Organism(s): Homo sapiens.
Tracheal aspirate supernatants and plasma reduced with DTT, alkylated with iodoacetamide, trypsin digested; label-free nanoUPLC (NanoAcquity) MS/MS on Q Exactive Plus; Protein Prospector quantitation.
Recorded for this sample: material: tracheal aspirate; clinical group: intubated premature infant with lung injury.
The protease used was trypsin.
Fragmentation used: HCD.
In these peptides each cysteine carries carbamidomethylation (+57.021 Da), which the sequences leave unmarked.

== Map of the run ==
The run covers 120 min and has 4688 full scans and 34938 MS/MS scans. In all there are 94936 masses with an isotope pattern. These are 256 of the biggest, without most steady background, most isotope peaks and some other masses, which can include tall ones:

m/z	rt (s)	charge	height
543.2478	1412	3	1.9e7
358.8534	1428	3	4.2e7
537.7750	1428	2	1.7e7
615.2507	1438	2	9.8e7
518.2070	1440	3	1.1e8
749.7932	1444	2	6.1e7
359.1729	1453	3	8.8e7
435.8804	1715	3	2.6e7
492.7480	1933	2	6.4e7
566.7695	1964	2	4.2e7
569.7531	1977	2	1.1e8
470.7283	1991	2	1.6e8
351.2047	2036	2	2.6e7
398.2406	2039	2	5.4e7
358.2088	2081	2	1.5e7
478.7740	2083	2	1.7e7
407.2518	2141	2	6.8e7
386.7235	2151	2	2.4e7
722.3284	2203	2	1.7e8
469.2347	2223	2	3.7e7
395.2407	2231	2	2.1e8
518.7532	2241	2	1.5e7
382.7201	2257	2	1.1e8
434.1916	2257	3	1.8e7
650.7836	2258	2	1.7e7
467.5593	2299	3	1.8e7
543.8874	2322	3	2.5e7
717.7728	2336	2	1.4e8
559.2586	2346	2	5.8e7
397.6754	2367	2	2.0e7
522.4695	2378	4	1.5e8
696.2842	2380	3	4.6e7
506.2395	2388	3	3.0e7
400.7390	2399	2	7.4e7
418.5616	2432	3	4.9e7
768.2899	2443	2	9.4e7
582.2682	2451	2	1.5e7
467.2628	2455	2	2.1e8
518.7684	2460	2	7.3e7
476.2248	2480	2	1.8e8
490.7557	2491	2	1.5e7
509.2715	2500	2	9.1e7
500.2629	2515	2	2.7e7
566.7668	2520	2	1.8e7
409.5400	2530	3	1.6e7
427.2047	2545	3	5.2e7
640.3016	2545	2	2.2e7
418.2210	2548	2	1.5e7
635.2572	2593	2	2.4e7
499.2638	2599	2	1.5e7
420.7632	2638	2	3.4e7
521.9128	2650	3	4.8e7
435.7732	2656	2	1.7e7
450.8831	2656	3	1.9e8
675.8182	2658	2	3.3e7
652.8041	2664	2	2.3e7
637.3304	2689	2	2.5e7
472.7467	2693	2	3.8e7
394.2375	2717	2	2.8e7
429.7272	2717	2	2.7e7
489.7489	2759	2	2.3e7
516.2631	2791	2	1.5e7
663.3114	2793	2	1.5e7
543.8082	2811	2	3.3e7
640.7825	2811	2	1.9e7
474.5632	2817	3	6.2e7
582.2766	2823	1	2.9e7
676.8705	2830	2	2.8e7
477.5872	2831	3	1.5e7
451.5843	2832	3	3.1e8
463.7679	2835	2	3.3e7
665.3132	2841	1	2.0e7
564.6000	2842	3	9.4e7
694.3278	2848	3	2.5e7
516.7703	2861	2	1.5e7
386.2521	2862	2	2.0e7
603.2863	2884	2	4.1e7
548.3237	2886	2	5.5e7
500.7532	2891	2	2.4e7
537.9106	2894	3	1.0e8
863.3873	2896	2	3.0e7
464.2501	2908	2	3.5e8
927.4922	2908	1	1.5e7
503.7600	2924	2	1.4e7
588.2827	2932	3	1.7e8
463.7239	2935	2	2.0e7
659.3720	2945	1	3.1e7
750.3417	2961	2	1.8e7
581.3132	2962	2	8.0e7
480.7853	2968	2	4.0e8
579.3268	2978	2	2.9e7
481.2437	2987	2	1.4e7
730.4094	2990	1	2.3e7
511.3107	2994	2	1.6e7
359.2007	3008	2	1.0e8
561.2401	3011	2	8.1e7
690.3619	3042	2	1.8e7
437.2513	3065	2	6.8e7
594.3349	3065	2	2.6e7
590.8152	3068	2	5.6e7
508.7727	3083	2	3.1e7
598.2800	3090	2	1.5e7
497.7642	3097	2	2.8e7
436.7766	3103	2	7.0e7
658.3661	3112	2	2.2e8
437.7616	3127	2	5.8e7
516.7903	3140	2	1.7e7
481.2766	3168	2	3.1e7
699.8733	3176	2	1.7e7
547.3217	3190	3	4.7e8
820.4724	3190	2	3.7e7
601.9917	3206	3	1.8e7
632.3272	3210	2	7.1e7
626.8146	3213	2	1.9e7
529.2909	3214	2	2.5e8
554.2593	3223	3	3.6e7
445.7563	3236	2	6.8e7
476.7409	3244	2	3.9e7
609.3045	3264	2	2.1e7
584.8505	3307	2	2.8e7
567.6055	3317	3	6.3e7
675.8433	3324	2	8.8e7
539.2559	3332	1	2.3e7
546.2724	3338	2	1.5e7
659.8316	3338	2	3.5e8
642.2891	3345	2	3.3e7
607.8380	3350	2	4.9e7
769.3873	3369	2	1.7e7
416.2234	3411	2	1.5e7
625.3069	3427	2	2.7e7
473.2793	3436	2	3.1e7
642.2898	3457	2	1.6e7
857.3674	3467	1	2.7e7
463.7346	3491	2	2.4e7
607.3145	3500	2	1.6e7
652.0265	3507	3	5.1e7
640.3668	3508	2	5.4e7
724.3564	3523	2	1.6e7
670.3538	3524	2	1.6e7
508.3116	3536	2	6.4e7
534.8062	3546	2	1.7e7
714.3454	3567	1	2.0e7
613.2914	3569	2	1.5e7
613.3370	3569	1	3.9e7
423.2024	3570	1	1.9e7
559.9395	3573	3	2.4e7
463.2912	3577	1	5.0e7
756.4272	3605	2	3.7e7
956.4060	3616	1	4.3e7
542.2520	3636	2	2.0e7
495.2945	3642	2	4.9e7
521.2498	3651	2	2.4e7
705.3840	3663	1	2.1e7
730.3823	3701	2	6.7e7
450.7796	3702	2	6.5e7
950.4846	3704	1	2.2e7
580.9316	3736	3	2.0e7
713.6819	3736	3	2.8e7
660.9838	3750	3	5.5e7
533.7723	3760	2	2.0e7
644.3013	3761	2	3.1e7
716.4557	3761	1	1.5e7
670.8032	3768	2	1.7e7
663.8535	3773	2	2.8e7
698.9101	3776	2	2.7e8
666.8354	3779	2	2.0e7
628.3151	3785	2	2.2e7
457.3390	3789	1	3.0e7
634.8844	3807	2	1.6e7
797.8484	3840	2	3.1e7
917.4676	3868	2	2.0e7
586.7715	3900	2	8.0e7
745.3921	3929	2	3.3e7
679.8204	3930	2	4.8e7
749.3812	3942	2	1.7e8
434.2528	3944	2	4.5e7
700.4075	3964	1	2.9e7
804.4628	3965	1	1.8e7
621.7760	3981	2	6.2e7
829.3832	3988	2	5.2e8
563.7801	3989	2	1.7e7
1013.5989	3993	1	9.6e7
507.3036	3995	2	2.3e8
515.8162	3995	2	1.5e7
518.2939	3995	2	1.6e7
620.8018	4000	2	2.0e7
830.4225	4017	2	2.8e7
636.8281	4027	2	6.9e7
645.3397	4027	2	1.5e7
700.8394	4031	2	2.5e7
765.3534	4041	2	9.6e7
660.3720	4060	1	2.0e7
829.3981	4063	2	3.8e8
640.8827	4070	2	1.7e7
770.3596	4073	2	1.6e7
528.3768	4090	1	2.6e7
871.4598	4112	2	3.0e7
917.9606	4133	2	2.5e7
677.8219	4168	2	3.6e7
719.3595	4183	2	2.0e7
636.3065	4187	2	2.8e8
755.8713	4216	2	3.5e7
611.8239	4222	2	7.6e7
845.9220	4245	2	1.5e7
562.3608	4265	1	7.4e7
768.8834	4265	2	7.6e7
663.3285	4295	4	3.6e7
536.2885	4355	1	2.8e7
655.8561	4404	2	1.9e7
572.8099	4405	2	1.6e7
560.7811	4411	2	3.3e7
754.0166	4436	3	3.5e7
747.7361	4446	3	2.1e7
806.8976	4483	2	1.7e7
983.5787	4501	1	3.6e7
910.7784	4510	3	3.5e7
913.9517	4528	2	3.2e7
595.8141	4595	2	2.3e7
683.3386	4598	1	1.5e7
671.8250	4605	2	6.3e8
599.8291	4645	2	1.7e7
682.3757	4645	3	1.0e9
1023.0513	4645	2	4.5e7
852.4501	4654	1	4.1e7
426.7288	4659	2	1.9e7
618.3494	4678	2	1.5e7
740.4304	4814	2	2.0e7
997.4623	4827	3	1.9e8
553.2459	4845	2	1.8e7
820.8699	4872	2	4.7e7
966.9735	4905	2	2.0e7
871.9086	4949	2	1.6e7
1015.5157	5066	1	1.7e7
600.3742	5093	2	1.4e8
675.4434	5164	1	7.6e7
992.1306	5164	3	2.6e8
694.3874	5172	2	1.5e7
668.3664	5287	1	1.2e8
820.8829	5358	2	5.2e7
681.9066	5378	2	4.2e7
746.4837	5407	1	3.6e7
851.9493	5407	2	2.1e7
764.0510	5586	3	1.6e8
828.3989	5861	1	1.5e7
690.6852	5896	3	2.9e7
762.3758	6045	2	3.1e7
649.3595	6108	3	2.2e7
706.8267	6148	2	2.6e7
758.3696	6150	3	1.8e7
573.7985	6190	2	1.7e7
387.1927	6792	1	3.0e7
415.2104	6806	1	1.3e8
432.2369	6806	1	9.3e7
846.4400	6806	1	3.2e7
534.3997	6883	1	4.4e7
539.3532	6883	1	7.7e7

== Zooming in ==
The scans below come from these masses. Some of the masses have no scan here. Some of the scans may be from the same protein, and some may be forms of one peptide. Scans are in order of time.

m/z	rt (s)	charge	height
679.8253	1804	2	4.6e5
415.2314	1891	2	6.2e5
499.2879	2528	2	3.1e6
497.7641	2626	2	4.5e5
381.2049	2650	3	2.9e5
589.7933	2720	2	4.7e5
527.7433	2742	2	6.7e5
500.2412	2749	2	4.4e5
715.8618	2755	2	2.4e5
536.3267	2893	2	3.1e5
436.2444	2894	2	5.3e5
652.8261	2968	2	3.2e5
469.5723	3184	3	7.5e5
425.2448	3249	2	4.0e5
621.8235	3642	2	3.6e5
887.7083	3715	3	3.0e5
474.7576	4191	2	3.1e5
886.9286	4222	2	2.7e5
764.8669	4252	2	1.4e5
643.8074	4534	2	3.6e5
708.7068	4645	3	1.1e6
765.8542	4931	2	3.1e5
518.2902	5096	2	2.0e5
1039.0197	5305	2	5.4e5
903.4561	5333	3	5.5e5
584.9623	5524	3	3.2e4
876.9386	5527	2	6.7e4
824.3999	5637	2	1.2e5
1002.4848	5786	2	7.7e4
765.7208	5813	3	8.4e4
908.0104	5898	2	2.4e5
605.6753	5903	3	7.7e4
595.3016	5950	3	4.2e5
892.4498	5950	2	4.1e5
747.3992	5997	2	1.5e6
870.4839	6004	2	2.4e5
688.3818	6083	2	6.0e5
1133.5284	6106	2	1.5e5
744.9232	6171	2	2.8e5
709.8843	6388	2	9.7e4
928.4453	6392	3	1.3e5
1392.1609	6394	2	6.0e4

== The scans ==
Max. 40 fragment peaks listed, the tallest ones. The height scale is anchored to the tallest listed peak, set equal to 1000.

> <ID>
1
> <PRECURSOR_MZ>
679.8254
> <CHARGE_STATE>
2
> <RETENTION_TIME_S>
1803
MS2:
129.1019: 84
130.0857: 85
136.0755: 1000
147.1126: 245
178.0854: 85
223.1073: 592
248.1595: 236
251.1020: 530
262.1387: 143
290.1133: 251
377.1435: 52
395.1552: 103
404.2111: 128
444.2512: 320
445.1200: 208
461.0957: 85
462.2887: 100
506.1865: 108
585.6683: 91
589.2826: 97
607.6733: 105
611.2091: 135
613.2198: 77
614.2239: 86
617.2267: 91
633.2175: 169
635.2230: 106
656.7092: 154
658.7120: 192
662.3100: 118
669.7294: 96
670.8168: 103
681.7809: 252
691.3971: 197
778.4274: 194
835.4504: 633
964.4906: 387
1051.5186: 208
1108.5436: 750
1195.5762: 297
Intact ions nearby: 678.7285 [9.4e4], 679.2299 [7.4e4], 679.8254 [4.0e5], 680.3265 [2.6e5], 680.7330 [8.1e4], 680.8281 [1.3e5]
Peptide candidates: {"YSGSEGSTQTLTK": "99%"}
Explained peaks:
* 147.1126 = y1
* 248.1595 = y2
* 462.2887 = y4
* 691.3971 = y6
* 778.4274 = y7
* 835.4504 = y8
* 964.4906 = y9
* 1051.5186 = y10
* 1108.5436 = y11
* 1195.5762 = y12
* 251.1020 = b2
* 395.1552 = b4
* 129.1019 = y1-H2O
* 130.0857 = y1-NH3
* 589.2826 = y12-H2O^2
* 290.1133 = b3-H2O
* 377.1435 = b4-H2O
* 506.1865 = b5-H2O
* 223.1073 = a2
* 670.8168 = prec-H2O^2
* 136.0755 = immonium Y

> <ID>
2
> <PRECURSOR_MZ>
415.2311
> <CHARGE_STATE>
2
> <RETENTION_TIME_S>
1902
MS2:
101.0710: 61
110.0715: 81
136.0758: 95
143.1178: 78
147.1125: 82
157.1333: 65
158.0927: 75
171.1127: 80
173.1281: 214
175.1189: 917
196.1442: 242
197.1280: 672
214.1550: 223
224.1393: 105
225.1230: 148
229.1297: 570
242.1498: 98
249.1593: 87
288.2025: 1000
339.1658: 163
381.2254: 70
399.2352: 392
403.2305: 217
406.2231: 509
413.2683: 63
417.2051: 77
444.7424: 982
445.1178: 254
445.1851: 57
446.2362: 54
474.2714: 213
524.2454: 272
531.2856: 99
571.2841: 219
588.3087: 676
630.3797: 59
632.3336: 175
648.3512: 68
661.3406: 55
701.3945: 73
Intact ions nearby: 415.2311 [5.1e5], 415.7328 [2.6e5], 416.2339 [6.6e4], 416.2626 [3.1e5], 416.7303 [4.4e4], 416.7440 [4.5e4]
Peptide candidates: {"QLNADLR": "99%"}
Explained peaks:
* 175.1189 = y1
* 288.2025 = y2
* 403.2305 = y3
* 474.2714 = y4
* 588.3087 = y5
* 701.3945 = y6
* 242.1498 = b2
* 158.0927 = y1-NH3
* 571.2841 = y5-NH3
* 224.1393 = b2-H2O
* 225.1230 = b2-NH3
* 339.1658 = b3-NH3
* 524.2454 = b5-H2O
* 101.0710 = a1
* 214.1550 = a2
* 406.2231 = prec-H2O^2

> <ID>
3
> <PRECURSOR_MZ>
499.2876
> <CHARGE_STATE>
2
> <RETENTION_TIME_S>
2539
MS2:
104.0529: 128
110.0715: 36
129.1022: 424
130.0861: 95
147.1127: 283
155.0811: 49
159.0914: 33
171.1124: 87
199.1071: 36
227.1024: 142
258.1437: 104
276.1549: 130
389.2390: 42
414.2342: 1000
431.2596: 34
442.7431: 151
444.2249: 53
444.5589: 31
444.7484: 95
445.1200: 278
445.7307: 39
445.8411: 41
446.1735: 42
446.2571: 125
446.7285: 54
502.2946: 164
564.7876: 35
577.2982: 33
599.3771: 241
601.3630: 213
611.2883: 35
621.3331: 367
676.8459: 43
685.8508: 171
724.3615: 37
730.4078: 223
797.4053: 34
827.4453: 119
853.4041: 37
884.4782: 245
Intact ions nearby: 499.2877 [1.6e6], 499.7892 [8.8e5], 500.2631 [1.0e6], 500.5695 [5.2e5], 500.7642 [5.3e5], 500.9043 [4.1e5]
Peptide candidates: no reliable match

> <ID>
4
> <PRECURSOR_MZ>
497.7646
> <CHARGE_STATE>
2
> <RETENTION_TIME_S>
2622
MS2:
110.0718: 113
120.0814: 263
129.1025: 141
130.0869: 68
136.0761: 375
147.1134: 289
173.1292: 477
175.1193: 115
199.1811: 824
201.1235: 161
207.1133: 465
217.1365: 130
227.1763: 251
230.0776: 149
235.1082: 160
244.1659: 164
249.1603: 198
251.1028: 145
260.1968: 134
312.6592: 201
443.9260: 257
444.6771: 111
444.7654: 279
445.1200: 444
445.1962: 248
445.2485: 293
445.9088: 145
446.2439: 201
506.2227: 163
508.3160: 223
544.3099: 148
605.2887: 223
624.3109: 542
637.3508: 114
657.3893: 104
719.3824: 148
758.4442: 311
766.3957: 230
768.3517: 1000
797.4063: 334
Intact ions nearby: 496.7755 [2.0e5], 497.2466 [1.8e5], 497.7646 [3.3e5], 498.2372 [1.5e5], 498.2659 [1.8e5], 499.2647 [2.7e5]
Peptide candidates: {"LIYVDESR": "95%"}
Explained peaks:
* 175.1193 = y1
* 506.2227 = y4
* 605.2887 = y5
* 768.3517 = y6
* 227.1763 = b2
* 199.1811 = a2
* 136.0761 = immonium Y

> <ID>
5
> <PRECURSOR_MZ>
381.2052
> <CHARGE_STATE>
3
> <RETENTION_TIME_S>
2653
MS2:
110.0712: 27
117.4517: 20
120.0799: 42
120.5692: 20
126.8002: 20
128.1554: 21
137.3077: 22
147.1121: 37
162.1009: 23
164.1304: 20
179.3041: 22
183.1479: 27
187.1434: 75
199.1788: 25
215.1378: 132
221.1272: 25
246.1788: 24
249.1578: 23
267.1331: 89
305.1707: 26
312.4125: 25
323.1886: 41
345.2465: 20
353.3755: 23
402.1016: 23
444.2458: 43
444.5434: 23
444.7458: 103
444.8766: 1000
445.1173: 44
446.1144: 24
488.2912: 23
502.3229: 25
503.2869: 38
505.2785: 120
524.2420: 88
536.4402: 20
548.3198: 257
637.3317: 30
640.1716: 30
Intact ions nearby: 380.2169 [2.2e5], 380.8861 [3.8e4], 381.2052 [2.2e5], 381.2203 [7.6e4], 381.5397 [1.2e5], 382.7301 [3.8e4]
Peptide candidates: {"SLHDALCVVK": "80%"}
Explained peaks:
* 147.1121 = y1
* 246.1788 = y2
* 345.2465 = y3
* 505.2785 = y4
* 524.2420 = b5
* 637.3317 = b6
* 110.0712 = immonium H

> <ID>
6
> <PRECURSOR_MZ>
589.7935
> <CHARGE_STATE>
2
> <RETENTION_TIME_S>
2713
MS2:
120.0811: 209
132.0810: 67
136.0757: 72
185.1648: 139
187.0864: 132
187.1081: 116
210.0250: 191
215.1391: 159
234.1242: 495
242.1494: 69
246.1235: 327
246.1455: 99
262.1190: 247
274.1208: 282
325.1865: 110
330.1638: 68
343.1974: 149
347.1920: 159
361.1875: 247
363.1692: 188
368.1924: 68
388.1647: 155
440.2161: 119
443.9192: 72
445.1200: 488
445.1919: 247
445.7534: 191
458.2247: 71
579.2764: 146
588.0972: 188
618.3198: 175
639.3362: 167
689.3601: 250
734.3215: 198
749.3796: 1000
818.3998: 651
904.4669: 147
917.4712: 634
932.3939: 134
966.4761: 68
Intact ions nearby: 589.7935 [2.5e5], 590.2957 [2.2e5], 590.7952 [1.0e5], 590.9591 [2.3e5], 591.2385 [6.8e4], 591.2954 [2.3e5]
Peptide candidates: {"NFVEASDQIR": "80%"}
Explained peaks:
* 618.3198 = y5
* 689.3601 = y6
* 818.3998 = y7
* 917.4712 = y8
* 262.1190 = b2
* 361.1875 = b3
* 234.1242 = a2
* 120.0811 = immonium F

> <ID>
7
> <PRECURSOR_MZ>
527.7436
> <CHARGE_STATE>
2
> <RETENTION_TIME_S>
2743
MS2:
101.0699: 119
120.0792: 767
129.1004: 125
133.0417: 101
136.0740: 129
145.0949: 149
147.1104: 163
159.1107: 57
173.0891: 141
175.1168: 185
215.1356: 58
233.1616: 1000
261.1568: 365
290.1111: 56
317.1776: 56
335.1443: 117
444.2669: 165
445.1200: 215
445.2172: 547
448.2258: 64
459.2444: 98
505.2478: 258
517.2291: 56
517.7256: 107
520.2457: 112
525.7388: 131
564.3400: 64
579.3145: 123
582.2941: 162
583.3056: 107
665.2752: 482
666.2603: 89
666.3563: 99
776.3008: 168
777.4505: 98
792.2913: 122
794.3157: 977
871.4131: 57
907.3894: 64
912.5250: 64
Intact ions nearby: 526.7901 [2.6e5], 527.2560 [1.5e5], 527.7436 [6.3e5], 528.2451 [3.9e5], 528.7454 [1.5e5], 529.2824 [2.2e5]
Peptide candidates: {"FLECGICR": "99%"}
Explained peaks:
* 175.1168 = y1
* 335.1443 = y2
* 448.2258 = y3
* 505.2478 = y4
* 665.2752 = y5
* 794.3157 = y6
* 907.3894 = y7
* 261.1568 = b2
* 776.3008 = y6-H2O
* 233.1616 = a2
* 120.0792 = immonium F
* 133.0417 = immonium C(cam)

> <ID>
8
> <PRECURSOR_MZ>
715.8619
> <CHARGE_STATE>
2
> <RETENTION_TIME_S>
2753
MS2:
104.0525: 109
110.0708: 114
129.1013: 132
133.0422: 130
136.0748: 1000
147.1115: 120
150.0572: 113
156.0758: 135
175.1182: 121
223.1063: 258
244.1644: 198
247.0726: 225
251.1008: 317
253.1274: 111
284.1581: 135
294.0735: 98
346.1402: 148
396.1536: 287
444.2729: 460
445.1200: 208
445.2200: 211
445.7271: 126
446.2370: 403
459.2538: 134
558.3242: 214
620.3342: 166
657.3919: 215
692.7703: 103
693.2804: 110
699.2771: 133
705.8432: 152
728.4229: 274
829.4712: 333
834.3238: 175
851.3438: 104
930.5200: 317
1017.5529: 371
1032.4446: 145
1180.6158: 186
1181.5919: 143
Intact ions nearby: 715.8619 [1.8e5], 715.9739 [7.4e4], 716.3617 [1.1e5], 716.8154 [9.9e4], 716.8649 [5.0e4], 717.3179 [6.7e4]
Peptide candidates: {"YSYSTTAVVTNPK": "99%"}
Explained peaks:
* 147.1115 = y1
* 244.1644 = y2
* 459.2538 = y4
* 558.3242 = y5
* 657.3919 = y6
* 728.4229 = y7
* 829.4712 = y8
* 930.5200 = y9
* 1017.5529 = y10
* 1180.6158 = y11
* 251.1008 = b2
* 129.1013 = y1-H2O
* 396.1536 = b3-H2O
* 223.1063 = a2
* 136.0748 = immonium Y

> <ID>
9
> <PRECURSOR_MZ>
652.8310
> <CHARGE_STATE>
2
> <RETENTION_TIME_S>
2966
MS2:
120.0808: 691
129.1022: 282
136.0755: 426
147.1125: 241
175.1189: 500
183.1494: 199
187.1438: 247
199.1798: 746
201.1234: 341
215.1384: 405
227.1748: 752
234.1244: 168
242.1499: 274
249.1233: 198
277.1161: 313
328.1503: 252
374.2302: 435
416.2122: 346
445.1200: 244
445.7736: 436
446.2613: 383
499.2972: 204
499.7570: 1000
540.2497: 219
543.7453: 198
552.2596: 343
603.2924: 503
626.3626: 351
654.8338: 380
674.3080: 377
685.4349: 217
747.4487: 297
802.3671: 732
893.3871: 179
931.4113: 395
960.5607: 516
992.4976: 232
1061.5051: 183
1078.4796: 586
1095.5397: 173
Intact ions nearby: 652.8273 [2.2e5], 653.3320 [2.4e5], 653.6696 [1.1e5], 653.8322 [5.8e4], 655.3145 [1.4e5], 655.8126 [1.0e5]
Peptide candidates: {"LLFEGAGSNPGDK": "95%"}
Explained peaks:
* 147.1125 = y1
* 416.2122 = y4
* 674.3080 = y7
* 802.3671 = y9
* 931.4113 = y10
* 1078.4796 = y11
* 227.1748 = b2
* 129.1022 = y1-H2O
* 199.1798 = a2
* 120.0808 = immonium F

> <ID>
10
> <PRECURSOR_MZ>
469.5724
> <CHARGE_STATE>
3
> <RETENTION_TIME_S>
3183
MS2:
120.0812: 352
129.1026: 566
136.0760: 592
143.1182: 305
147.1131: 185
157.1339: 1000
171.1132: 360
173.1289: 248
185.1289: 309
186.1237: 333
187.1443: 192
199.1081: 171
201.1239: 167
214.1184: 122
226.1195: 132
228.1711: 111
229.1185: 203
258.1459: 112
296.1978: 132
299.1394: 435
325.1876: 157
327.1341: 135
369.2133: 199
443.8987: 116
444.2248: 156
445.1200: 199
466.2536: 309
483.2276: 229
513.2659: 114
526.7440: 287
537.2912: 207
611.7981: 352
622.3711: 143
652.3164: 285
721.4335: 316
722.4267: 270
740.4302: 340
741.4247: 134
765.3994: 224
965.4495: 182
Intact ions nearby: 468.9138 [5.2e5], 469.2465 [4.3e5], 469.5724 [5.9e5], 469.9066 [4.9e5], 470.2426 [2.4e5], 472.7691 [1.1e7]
Peptide candidates: {"ALGISPFHEHAEV": "65%"}
Explained peaks:
* 965.4495 = y8
* 483.2276 = y8^2
* 526.7440 = y9^2
* 611.7981 = y11^2
* 185.1289 = b2
* 229.1185 = y2-H2O
* 157.1339 = a2
* 258.1459 = int GIS
* 120.0812 = immonium F

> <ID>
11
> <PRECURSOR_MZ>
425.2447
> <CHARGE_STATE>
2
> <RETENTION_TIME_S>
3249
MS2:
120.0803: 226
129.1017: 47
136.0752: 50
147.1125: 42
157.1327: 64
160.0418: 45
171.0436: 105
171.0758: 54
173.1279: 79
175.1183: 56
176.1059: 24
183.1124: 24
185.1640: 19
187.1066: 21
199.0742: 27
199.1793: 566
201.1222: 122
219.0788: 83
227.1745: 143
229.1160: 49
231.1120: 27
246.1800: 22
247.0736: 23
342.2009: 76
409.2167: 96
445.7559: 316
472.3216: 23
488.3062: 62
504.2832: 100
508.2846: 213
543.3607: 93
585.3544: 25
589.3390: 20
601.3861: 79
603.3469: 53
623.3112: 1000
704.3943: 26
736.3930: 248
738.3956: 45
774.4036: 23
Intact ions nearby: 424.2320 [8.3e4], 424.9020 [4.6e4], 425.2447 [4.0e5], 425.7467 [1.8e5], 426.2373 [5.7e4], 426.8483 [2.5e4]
Peptide candidates: {"IIDVFSR": "98%"}
Explained peaks:
* 175.1183 = y1
* 409.2167 = y3
* 508.2846 = y4
* 623.3112 = y5
* 736.3930 = y6
* 227.1745 = b2
* 342.2009 = b3
* 199.1793 = a2
* 201.1222 = int ID-CO
* 229.1160 = int ID
* 120.0803 = immonium F

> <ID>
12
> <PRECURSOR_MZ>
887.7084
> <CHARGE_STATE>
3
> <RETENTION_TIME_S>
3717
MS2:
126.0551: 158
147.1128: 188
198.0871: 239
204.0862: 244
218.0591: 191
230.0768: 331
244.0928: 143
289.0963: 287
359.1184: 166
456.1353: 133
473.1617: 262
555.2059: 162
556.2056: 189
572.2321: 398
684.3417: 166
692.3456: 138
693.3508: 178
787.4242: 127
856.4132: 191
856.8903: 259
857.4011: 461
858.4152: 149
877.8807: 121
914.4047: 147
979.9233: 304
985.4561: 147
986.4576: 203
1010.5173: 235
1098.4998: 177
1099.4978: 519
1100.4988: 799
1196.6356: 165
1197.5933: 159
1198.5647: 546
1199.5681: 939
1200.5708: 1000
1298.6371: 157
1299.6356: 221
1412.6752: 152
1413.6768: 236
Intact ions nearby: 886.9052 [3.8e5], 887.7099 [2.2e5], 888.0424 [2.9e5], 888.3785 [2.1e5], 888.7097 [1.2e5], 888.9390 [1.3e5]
Peptide candidates: {"GCAADDIMDPTSLAETQEDHN[Deamidated]GGQK": "80%", "GCAADDIMDPTSLAETQEDHNGGQ[Deamidated]K": "5%"}
Explained peaks (best match):
* 147.1128 = y1
* 856.8903 = y16^2
* 914.4047 = y17^2
* 979.9233 = y18^2
* 218.0591 = b2
* 289.0963 = b3

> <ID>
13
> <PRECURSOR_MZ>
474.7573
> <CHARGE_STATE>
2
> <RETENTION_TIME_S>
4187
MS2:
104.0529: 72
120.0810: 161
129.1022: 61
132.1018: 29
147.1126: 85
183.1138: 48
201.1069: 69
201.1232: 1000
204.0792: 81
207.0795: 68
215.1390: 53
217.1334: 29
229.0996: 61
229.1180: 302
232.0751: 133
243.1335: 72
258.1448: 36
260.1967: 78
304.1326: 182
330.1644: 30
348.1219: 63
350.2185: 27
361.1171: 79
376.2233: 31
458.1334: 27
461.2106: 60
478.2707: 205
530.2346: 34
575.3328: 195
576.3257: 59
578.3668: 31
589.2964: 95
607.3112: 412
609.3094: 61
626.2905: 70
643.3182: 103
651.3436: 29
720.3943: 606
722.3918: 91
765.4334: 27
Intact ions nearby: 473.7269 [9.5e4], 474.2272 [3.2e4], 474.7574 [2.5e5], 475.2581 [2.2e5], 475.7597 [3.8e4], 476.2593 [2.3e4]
Peptide candidates: {"DLIESMLK": "99%"}
Explained peaks:
* 147.1126 = y1
* 260.1967 = y2
* 478.2707 = y4
* 607.3112 = y5
* 720.3943 = y6
* 229.1180 = b2
* 129.1022 = y1-H2O
* 589.2964 = y5-H2O
* 201.1232 = a2
* 215.1390 = int IE-CO
* 243.1335 = int IE
* 330.1644 = int IES
* 348.1219 = int ESM
* 104.0529 = immonium M

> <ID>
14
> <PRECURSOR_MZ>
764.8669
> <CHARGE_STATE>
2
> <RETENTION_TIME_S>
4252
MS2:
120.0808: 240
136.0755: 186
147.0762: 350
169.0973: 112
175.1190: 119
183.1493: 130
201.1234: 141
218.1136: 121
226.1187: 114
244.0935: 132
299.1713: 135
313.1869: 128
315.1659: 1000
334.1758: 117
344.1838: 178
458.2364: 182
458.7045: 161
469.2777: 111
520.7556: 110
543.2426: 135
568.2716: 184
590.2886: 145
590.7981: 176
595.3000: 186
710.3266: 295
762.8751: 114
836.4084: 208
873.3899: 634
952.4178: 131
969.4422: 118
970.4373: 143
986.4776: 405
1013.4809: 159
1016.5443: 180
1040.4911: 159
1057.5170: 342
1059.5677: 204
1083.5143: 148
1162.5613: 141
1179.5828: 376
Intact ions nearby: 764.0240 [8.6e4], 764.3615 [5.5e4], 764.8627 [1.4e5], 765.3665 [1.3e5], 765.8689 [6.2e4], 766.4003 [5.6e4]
Peptide candidates: {"IDNEALYDICFR": "90%"}
Explained peaks:
* 175.1190 = y1
* 595.3000 = y4
* 710.3266 = y5
* 873.3899 = y6
* 986.4776 = y7
* 1057.5170 = y8
* 543.2426 = b5
* 969.4422 = y7-NH3
* 1040.4911 = y8-NH3
* 520.7556 = y8-NH3^2
* 201.1234 = a2
* 315.1659 = a3
* 244.0935 = int NE
* 120.0808 = immonium F
* 136.0755 = immonium Y
* 970.4373 = y7-NH3+i

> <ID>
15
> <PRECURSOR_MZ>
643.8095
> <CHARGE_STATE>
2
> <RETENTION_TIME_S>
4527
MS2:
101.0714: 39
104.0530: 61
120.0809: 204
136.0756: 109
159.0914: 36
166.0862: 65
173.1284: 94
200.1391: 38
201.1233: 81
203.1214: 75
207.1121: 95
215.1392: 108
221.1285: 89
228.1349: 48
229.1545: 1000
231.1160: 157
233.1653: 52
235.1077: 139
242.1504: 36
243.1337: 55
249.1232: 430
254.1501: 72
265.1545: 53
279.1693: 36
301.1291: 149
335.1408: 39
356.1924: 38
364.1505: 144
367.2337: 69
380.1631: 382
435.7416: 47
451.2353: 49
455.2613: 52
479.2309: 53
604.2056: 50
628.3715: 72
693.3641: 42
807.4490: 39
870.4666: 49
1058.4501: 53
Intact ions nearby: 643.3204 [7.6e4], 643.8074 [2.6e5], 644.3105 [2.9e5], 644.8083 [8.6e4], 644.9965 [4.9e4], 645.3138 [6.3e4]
Peptide candidates: {"GDCDGVQINVPI": "35%"}
Explained peaks:
* 229.1545 = y2
* 604.2056 = b6
* 1058.4501 = b10
* 356.1924 = int QIN
* 455.2613 = int VQIN
* 101.0714 = immonium Q

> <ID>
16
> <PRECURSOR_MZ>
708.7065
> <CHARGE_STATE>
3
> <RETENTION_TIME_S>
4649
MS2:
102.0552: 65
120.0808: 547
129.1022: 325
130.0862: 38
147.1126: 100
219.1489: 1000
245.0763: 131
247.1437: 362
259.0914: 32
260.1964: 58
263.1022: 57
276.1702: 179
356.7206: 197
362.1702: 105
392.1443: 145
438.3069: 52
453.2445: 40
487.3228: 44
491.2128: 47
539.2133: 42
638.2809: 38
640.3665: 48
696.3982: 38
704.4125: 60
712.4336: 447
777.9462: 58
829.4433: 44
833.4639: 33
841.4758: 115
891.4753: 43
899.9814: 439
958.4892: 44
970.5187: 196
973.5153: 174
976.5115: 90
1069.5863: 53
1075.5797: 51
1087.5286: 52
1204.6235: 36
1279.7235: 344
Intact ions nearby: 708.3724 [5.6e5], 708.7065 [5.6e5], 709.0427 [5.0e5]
Peptide candidates: {"LPVTAFEAFDLEARTWTR isolated at M+1": "30%"}
Explained peaks:
* 276.1702 = y2
* 829.4433 = b8
* 976.5115 = b9
* 1204.6235 = b11
* 958.4892 = b9-H2O
* 102.0552 = immonium E
* 120.0808 = immonium F

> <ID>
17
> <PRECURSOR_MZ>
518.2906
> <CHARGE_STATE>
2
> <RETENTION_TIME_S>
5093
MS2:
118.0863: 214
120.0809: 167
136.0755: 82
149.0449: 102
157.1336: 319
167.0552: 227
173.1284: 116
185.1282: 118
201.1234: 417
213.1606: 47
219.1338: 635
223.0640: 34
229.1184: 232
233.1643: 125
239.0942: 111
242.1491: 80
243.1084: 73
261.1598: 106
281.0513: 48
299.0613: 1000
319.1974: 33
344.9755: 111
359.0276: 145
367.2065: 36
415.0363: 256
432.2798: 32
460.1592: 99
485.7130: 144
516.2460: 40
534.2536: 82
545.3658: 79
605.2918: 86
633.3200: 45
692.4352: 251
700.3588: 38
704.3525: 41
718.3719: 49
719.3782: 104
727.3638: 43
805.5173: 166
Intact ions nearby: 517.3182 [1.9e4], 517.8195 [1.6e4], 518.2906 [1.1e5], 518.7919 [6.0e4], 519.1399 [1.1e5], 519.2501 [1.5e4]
Peptide candidates: {"ALGFTDIVTV": "99%"}
Explained peaks:
* 118.0863 = y1
* 219.1338 = y2
* 185.1282 = b2
* 242.1491 = b3
* 605.2918 = b6
* 718.3719 = b7
* 201.1234 = y2-H2O
* 700.3588 = b7-H2O
* 157.1336 = a2
* 120.0809 = immonium F

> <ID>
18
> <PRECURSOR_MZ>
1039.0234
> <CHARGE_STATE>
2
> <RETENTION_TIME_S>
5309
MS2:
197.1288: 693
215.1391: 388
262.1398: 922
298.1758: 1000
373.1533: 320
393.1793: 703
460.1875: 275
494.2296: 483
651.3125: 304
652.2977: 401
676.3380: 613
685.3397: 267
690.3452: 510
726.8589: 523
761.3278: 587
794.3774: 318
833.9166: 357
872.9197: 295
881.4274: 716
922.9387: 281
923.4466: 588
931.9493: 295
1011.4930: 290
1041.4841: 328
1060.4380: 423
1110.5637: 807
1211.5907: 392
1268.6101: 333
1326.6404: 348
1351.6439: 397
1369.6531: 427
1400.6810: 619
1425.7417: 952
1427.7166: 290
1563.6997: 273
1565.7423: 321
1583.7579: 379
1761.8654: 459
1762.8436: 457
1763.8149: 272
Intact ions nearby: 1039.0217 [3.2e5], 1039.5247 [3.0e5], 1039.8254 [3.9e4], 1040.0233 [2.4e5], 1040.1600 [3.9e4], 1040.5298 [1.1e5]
Peptide candidates: {"LTTPTYGDLNHLVSATMSGV": "90%"}
Explained peaks:
* 262.1398 = y3
* 393.1793 = y4
* 494.2296 = y5
* 652.2977 = y7
* 1400.6810 = y14
* 1761.8654 = y17
* 881.4274 = y17^2
* 931.9493 = y18^2
* 215.1391 = b2
* 1425.7417 = b13
* 1326.6404 = y13-NH3
* 872.9197 = y17-NH3^2
* 922.9387 = y18-H2O^2
* 923.4466 = y18-NH3^2
* 197.1288 = b2-H2O
* 298.1758 = b3-H2O
* 833.9166 = b16-H2O^2

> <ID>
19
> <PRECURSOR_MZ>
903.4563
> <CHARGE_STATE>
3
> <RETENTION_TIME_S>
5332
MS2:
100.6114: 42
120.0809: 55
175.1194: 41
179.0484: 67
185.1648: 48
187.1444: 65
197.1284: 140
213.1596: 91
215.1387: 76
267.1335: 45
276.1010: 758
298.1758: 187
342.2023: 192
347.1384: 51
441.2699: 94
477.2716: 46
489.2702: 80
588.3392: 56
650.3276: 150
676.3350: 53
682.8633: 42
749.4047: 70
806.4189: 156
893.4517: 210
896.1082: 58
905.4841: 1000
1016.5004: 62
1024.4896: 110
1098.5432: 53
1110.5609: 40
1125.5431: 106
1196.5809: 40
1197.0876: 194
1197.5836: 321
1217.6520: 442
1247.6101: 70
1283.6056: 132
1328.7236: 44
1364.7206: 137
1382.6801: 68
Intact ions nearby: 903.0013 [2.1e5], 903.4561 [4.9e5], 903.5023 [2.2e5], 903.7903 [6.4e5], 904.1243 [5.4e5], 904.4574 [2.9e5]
Compared with scan 18, this peptide measures about 631.31 Da heavier. Recurring here: scan 18's b2. Moved by the same mass, divided by the ion's charge: scan 18's y3 to 893.4517 (y8 here), y4 to 1024.4896 (y9 here), y5 to 1125.5431 (y10 here), y7 to 1283.6056 (y12 here), y17^2 to 1197.0876 (y22^2 here).
Peptide candidates: {"LTTPTYGDLNHLVSATMSGVTTCLR": "99%"}
Explained peaks:
* 175.1194 = y1
* 650.3276 = y5
* 749.4047 = y6
* 806.4189 = y7
* 893.4517 = y8
* 1024.4896 = y9
* 1125.5431 = y10
* 1196.5809 = y11
* 1283.6056 = y12
* 1382.6801 = y13
* 1016.5004 = y19^2
* 1197.0876 = y22^2
* 1247.6101 = y23^2
* 215.1387 = b2
* 197.1284 = b2-H2O
* 298.1758 = b3-H2O
* 187.1444 = a2
* 276.1010 = int MSG
* 1197.5836 = y22^2+i

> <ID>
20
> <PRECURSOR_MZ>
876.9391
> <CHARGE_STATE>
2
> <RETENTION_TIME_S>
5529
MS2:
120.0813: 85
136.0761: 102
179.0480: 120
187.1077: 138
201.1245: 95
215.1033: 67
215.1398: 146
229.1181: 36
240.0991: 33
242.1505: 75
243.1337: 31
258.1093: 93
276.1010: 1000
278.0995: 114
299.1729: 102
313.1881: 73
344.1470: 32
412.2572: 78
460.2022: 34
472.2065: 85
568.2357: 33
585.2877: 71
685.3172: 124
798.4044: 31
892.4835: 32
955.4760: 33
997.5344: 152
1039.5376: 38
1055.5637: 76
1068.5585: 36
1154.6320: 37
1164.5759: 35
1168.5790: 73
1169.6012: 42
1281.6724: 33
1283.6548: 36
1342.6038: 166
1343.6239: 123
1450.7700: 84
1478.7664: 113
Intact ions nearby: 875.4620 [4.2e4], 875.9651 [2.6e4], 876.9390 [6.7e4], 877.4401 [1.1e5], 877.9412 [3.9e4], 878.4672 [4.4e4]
Peptide candidates: {"DVEQLEQLIESHDVV": "99%"}
Explained peaks:
* 685.3172 = y6
* 798.4044 = y7
* 1039.5376 = y9
* 1168.5790 = y10
* 1281.6724 = y11
* 215.1033 = b2
* 344.1470 = b3
* 472.2065 = b4
* 585.2877 = b5
* 955.4760 = b8
* 1068.5585 = b9
* 187.1077 = a2

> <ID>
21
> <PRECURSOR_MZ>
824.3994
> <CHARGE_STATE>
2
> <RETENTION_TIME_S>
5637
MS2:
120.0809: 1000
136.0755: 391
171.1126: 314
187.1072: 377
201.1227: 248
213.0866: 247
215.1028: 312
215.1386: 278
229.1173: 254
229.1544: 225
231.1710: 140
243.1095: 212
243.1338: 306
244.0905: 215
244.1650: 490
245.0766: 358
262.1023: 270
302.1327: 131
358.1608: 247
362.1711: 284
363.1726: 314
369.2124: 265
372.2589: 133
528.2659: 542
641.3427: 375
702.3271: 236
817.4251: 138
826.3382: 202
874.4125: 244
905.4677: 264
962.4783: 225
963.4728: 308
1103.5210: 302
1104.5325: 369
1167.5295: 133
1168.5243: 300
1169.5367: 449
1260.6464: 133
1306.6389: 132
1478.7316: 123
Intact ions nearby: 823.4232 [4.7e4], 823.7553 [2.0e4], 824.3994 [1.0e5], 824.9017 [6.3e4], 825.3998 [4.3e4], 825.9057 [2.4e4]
Peptide candidates: {"AVIDEIFQGLDANQD": "75%"}
Explained peaks:
* 262.1023 = y2
* 171.1126 = b2
* 528.2659 = b5
* 641.3427 = b6
* 244.0905 = y2-H2O
* 245.0766 = y2-NH3
* 1103.5210 = y10-NH3
* 358.1608 = int IDE
* 120.0809 = immonium F
* 1104.5325 = y10-NH3+i

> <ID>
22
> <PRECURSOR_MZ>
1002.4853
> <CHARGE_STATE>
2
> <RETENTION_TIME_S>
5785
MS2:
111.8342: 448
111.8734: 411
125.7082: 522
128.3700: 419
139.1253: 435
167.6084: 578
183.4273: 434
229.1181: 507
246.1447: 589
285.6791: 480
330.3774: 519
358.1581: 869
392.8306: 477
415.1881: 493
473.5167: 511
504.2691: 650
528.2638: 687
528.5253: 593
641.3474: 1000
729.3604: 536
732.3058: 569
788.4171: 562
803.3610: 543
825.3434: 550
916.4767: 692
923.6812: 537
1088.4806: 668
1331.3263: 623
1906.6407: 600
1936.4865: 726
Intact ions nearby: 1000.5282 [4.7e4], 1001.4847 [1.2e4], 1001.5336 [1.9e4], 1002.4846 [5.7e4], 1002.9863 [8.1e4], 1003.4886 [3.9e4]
Peptide candidates: {"AVIDEIFQGLDANQDEQV": "90%"}
Explained peaks:
* 246.1447 = y2
* 732.3058 = y6
* 803.3610 = y7
* 1088.4806 = y10
* 528.2638 = b5
* 641.3474 = b6
* 788.4171 = b7
* 916.4767 = b8
* 229.1181 = y2-NH3
* 358.1581 = y3-NH3

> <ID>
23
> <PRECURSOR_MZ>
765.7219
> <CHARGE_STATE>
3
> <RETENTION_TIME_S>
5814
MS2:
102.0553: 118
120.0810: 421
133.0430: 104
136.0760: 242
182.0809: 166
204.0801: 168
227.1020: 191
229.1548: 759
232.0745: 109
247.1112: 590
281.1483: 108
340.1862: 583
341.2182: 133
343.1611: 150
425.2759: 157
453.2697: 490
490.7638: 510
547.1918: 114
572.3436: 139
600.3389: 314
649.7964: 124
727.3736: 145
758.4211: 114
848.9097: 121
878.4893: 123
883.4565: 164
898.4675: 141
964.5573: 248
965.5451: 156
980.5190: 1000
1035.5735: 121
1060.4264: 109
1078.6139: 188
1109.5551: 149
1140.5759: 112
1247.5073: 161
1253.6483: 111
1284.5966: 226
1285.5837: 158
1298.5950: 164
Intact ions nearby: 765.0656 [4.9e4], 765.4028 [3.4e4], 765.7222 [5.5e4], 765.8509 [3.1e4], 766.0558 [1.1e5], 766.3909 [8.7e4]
Peptide candidates: {"GDQTSTIIQELEPGVEYFIR": "60%"}
Explained peaks:
* 727.3736 = y5
* 883.4565 = y7
* 980.5190 = y8
* 490.7638 = y8^2
* 1109.5551 = y9
* 1298.5950 = b12-NH3
* 340.1862 = int LEP
* 102.0553 = immonium E
* 120.0810 = immonium F
* 136.0760 = immonium Y

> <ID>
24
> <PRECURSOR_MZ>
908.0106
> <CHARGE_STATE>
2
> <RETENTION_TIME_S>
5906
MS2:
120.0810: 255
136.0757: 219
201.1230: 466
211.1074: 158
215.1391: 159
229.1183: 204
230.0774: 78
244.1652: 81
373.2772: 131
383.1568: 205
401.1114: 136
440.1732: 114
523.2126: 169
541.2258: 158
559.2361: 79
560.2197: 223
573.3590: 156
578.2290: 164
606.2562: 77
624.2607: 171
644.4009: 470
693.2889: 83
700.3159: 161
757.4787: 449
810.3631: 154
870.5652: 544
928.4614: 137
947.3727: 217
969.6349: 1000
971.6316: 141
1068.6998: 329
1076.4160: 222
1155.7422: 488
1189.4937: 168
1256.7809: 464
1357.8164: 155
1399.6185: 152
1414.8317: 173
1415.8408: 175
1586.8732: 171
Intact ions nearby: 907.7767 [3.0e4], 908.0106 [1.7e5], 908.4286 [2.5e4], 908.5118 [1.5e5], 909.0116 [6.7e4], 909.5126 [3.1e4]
Peptide candidates: {"EVGDGTTSVVIIAAELLK": "99%"}
Explained peaks:
* 373.2772 = y3
* 573.3590 = y5
* 644.4009 = y6
* 757.4787 = y7
* 870.5652 = y8
* 969.6349 = y9
* 1068.6998 = y10
* 1155.7422 = y11
* 1256.7809 = y12
* 1357.8164 = y13
* 1414.8317 = y14
* 1586.8732 = y16
* 229.1183 = b2
* 559.2361 = b6
* 211.1074 = b2-H2O
* 383.1568 = b4-H2O
* 440.1732 = b5-H2O
* 541.2258 = b6-H2O
* 201.1230 = a2
* 230.0774 = int GDG
* 1415.8408 = y14+i

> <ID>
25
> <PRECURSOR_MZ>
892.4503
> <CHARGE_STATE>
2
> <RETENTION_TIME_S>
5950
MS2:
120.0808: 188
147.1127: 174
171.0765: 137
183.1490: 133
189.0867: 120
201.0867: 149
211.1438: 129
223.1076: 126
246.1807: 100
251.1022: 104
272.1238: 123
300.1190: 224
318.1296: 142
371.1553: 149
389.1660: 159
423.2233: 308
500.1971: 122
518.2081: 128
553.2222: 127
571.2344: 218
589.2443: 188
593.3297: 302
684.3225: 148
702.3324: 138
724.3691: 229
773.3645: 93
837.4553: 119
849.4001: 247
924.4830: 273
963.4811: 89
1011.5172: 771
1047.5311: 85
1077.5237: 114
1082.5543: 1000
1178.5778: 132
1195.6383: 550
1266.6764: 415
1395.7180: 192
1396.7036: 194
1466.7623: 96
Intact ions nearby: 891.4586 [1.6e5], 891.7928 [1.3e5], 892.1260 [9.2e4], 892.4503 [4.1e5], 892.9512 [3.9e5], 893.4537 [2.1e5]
Peptide candidates: {"STEAEALASSLMGLFEK": "90%"}
Explained peaks:
* 147.1127 = y1
* 423.2233 = y3
* 593.3297 = y5
* 724.3691 = y6
* 837.4553 = y7
* 924.4830 = y8
* 1011.5172 = y9
* 1082.5543 = y10
* 1195.6383 = y11
* 1266.6764 = y12
* 1395.7180 = y13
* 1466.7623 = y14
* 189.0867 = b2
* 318.1296 = b3
* 389.1660 = b4
* 518.2081 = b5
* 589.2443 = b6
* 702.3324 = b7
* 773.3645 = b8
* 171.0765 = b2-H2O
* 300.1190 = b3-H2O
* 371.1553 = b4-H2O
* 500.1971 = b5-H2O
* 571.2344 = b6-H2O
* 684.3225 = b7-H2O
* 201.0867 = int EA
* 272.1238 = int AEA
* 120.0808 = immonium F

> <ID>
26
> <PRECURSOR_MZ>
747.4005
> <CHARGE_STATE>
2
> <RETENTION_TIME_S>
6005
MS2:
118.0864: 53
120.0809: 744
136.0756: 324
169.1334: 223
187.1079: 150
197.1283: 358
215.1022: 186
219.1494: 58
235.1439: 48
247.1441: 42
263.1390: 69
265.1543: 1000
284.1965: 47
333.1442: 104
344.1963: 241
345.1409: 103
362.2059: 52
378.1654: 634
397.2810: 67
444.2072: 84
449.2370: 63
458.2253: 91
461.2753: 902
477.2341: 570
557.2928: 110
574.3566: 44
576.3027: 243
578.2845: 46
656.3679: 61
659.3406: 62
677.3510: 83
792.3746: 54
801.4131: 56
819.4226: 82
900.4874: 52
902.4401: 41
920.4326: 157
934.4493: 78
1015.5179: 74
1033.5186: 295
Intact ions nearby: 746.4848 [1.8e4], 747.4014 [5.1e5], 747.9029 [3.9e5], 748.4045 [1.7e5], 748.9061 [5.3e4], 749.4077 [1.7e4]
Peptide candidates: {"DVYVVTDQIPVFV": "99%"}
Explained peaks:
* 118.0864 = y1
* 265.1543 = y2
* 461.2753 = y4
* 574.3566 = y5
* 215.1022 = b2
* 378.1654 = b3
* 477.2341 = b4
* 576.3027 = b5
* 677.3510 = b6
* 792.3746 = b7
* 920.4326 = b8
* 1033.5186 = b9
* 247.1441 = y2-H2O
* 900.4874 = y8-H2O
* 659.3406 = b6-H2O
* 187.1079 = a2
* 449.2370 = a4
* 169.1334 = int PV-CO
* 197.1283 = int PV
* 235.1439 = int VY-CO
* 263.1390 = int VY
* 344.1963 = int PVF
* 345.1409 = int TDQ
* 362.2059 = int VYV
* 444.2072 = int VTDQ
* 458.2253 = int TDQI
* 120.0809 = immonium F
* 136.0756 = immonium Y

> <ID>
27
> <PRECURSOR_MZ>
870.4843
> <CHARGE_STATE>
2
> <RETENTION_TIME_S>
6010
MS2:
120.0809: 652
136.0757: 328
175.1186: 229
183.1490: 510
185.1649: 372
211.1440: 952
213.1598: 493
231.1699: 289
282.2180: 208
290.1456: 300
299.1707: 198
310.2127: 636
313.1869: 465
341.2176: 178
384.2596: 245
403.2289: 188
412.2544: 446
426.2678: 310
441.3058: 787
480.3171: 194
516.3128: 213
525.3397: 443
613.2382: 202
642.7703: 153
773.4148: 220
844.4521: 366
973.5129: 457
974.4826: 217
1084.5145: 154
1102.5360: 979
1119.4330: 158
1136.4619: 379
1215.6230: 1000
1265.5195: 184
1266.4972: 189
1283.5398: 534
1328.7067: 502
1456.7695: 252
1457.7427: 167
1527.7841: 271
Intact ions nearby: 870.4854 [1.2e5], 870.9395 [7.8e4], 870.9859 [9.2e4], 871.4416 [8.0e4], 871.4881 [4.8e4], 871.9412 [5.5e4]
Peptide candidates: {"VLAGALLEEAEQLLDR": "99%"}
Explained peaks:
* 175.1186 = y1
* 290.1456 = y2
* 403.2289 = y3
* 516.3128 = y4
* 773.4148 = y6
* 844.4521 = y7
* 1102.5360 = y9
* 1215.6230 = y10
* 1328.7067 = y11
* 1456.7695 = y13
* 213.1598 = b2
* 341.2176 = b4
* 412.2544 = b5
* 525.3397 = b6
* 185.1649 = a2
* 384.2596 = a5
* 313.1869 = int LAGA

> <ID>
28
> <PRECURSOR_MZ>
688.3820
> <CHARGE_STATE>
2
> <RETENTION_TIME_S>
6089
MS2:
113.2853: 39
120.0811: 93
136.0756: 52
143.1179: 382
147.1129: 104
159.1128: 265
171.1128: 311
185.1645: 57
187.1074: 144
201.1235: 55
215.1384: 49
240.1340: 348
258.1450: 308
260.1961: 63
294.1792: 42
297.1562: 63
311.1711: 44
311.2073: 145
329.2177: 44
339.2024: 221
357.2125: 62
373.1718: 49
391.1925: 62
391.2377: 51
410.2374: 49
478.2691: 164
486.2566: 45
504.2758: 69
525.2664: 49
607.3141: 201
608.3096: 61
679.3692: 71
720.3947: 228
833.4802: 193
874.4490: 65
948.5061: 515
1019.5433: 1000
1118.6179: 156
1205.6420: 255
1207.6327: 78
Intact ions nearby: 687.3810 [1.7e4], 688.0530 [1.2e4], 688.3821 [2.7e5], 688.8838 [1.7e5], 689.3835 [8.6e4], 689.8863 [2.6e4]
Compared with scan 13, the neutral mass is about 427.25 Da heavier. The peaks in common include that scan's y1, y2, y4, y5 and y6.
Peptide candidates: {"GLSVADLIESMLK": "99%"}
Explained peaks:
* 147.1129 = y1
* 260.1961 = y2
* 391.2377 = y3
* 478.2691 = y4
* 607.3141 = y5
* 720.3947 = y6
* 833.4802 = y7
* 948.5061 = y8
* 1019.5433 = y9
* 1118.6179 = y10
* 1205.6420 = y11
* 171.1128 = b2
* 258.1450 = b3
* 357.2125 = b4
* 240.1340 = b3-H2O
* 339.2024 = b4-H2O
* 410.2374 = b5-H2O
* 525.2664 = b6-H2O
* 143.1179 = a2
* 329.2177 = a4
* 679.3692 = prec-H2O^2
* 159.1128 = int SV-CO
* 187.1074 = int SV
* 201.1235 = int LS
* 373.1718 = int SVAD

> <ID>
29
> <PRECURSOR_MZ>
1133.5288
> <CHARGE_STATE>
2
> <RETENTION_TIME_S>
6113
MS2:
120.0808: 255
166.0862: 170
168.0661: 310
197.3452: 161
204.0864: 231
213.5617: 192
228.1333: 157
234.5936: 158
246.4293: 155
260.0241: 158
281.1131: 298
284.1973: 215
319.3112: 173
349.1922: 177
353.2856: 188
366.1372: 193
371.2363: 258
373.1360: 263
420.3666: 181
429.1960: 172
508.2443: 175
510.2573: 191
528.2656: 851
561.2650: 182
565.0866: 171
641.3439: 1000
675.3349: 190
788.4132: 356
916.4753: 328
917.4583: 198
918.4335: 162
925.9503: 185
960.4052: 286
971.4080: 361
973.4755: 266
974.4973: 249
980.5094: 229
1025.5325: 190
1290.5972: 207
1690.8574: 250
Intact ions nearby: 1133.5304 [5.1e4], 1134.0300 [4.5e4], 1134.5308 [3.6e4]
Compared with scan 22, the neutral mass is about 262.09 Da heavier. Recurring here: that scan's b5, b6, b7 and b8. Shifted by that mass: that scan's y2 to 508.2443 (y4 here).
Peptide candidates: {"AVIDEIFQGLDANQDEQVDF": "90%"}
Explained peaks:
* 166.0862 = y1
* 281.1131 = y2
* 508.2443 = y4
* 284.1973 = b3
* 528.2656 = b5
* 641.3439 = b6
* 788.4132 = b7
* 916.4753 = b8
* 510.2573 = b5-H2O
* 373.1360 = int QDE
* 120.0808 = immonium F

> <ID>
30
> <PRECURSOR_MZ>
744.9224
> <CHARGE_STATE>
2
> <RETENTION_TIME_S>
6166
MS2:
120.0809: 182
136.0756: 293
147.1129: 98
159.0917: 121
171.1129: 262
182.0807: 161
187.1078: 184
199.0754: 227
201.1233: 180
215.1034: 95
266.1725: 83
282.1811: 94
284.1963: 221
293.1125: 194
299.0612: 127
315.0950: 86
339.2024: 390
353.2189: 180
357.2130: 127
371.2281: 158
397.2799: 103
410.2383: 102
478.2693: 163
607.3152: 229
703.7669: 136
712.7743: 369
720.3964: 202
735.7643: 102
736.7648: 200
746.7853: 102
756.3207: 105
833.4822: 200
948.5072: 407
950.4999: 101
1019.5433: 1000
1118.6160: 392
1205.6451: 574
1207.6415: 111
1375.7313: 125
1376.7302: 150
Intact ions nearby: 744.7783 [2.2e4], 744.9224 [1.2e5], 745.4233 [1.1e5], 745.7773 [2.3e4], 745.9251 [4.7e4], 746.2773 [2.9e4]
Against scan 28, this peptide measures about 113.08 Da heavier. Shared peaks include scan 28's y4, y5, y6, y7, y8, y9, y10 and y11. Shifted by that mass: that scan's b2 to 284.1963 (b3 here), b3 to 371.2281 (b4 here).
Peptide candidates: {"IGLSVADLIESMLK": "99%"}
Explained peaks:
* 147.1129 = y1
* 478.2693 = y4
* 607.3152 = y5
* 720.3964 = y6
* 833.4822 = y7
* 948.5072 = y8
* 1019.5433 = y9
* 1118.6160 = y10
* 1205.6451 = y11
* 171.1129 = b2
* 284.1963 = b3
* 371.2281 = b4
* 353.2189 = b4-H2O
* 187.1078 = int SV
* 201.1233 = int LS
* 357.2130 = int GLSV

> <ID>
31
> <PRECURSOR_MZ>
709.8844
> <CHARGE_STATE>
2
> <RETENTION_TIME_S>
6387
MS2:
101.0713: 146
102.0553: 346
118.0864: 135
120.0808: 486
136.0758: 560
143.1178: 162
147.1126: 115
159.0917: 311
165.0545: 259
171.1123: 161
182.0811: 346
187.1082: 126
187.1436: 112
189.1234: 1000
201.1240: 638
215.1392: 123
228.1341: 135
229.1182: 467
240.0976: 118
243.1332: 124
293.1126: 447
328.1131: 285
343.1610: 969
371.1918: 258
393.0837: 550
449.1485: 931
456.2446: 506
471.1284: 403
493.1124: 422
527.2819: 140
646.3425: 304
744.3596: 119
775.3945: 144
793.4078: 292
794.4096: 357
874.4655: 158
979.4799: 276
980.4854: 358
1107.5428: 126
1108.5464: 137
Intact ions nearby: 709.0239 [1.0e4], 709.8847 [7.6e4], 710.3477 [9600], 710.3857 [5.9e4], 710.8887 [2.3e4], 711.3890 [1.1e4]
Peptide candidates: {"DINLASFIEQVAV": "99%"}
Explained peaks:
* 118.0864 = y1
* 189.1234 = y2
* 229.1182 = b2
* 343.1610 = b3
* 456.2446 = b4
* 527.2819 = b5
* 874.4655 = b8
* 171.1123 = y2-H2O
* 744.3596 = b7-NH3
* 201.1240 = a2
* 371.1918 = int IEQ
* 101.0713 = immonium Q
* 102.0553 = immonium E
* 120.0808 = immonium F

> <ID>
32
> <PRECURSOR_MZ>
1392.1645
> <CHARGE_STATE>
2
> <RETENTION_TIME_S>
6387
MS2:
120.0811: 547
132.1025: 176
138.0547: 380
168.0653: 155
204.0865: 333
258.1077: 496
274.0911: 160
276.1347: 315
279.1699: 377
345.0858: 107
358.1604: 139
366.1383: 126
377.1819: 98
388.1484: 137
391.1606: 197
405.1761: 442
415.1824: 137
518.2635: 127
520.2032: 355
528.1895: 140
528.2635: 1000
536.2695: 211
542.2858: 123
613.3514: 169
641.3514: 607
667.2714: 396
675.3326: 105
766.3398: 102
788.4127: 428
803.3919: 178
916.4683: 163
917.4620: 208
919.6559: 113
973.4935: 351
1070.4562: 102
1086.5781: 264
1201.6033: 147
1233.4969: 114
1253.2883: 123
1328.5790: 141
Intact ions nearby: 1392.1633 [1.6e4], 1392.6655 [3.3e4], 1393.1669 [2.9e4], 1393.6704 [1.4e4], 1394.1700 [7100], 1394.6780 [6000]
Against scan 29, this peptide measures about 517.27 Da heavier. Shared peaks include that scan's b5, b6, b7 and b8.
Peptide candidates: {"AVIDEIFQGLDANQDEQVDFQEFI": "90%"}
Explained peaks:
* 132.1025 = y1
* 279.1699 = y2
* 536.2695 = y4
* 528.2635 = b5
* 641.3514 = b6
* 788.4127 = b7
* 916.4683 = b8
* 973.4935 = b9
* 1086.5781 = b10
* 1201.6033 = b11
* 518.2635 = y4-H2O
* 613.3514 = a6
* 258.1077 = int EQ
* 276.1347 = int FQ
* 358.1604 = int IDE
* 391.1606 = int DFQ
* 405.1761 = int FQE
* 520.2032 = int DFQE
* 120.0811 = immonium F

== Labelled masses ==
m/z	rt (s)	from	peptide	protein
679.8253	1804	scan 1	YSGSEGSTQTLTK	S100P
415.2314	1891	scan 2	QLNADLR	TUBB (or a close relative)
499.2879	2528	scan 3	not assigned	-
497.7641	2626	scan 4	LIYVDESR	ITGB2
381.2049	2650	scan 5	SLHDALCVVK (uncertain)	TCP1, if the peptide is right
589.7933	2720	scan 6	NFVEASDQIR (uncertain)	SERPINB10, if the peptide is right
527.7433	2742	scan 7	FLECGICR	ITGB2
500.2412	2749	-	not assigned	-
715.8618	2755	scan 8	YSYSTTAVVTNPK	TTR
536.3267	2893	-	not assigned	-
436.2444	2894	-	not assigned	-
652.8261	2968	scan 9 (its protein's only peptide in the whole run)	LLFEGAGSNPGDK	ATP6V0D1 (rests on one peptide)
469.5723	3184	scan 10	ALGISPFHEHAEV (uncertain)	TTR, if the peptide is right
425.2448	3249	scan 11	IIDVFSR	S100P
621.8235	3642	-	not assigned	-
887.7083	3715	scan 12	GCAADDIMDPTSLAETQEDHN[Deamidated]GGQK (site uncertain)	ITGB2
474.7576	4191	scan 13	DLIESMLK	LDHB
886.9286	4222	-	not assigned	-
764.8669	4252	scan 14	IDNEALYDICFR	TUBB (or a close relative)
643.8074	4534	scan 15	GDCDGVQINVPI (only a guess)	ITGB2, if the peptide is right
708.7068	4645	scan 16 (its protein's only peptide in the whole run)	LPVTAFEAFDLEARTWTR isolated at M+1 (only a guess)	KLHDC8B, if the peptide is right (rests on one peptide)
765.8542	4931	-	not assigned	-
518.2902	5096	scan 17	ALGFTDIVTV	ITGB2
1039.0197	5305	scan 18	LTTPTYGDLNHLVSATMSGV	TUBB (or a close relative)
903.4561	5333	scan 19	LTTPTYGDLNHLVSATMSGVTTCLR	TUBB (or a close relative)
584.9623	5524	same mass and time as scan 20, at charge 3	DVEQLEQLIESHDVV	ATG7
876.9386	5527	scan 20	DVEQLEQLIESHDVV	ATG7
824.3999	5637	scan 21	AVIDEIFQGLDANQD (uncertain)	S100A12, if the peptide is right
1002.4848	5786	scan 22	AVIDEIFQGLDANQDEQV	S100A12
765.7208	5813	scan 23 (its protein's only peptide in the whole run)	GDQTSTIIQELEPGVEYFIR (uncertain)	TNC, if the peptide is right (rests on one peptide)
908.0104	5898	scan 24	EVGDGTTSVVIIAAELLK	TCP1
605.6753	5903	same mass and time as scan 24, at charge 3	EVGDGTTSVVIIAAELLK	TCP1
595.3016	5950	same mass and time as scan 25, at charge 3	STEAEALASSLMGLFEK	GDI2
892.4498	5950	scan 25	STEAEALASSLMGLFEK	GDI2
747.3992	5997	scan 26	DVYVVTDQIPVFV	GPNMB
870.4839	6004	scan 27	VLAGALLEEAEQLLDR	CCT5
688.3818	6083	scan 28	GLSVADLIESMLK	LDHB
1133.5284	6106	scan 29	AVIDEIFQGLDANQDEQVDF	S100A12
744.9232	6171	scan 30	IGLSVADLIESMLK	LDHB
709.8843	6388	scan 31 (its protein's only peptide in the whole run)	DINLASFIEQVAV	PCBD1 (rests on one peptide)
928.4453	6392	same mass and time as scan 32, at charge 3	AVIDEIFQGLDANQDEQVDFQEFI	S100A12
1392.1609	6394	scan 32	AVIDEIFQGLDANQDEQVDFQEFI	S100A12

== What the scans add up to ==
- Scans 1 and 11: 2 peptides of Protein S100-P (S100P, P25815). These scans cover residues 11-30 of its 95 residues.
- Scans 2, 14, 18 and 19: 4 peptides of Tubulin beta chain (TUBB, P07437). These scans cover residues 202-213, 217-241 and 245-251 of its 444 residues. Each could also come from a close relative.
- Scans 4, 7, 12 and 17: 4 peptides of Integrin beta-2 (ITGB2, P05107). These scans cover residues 72-96, 430-439, 464-471 and 686-693 of its 769 residues. Scan 15 may belong here too.
- Scans 13, 28 and 30: 3 peptides of L-lactate dehydrogenase B chain (LDHB, P07195). These scans cover residues 253-266 of its 334 residues.
- Scans 22, 29 and 32: 3 peptides of Protein S100-A12 (S100A12, P80511). These scans cover residues 52-75 of its 92 residues. Scan 21 may belong here too.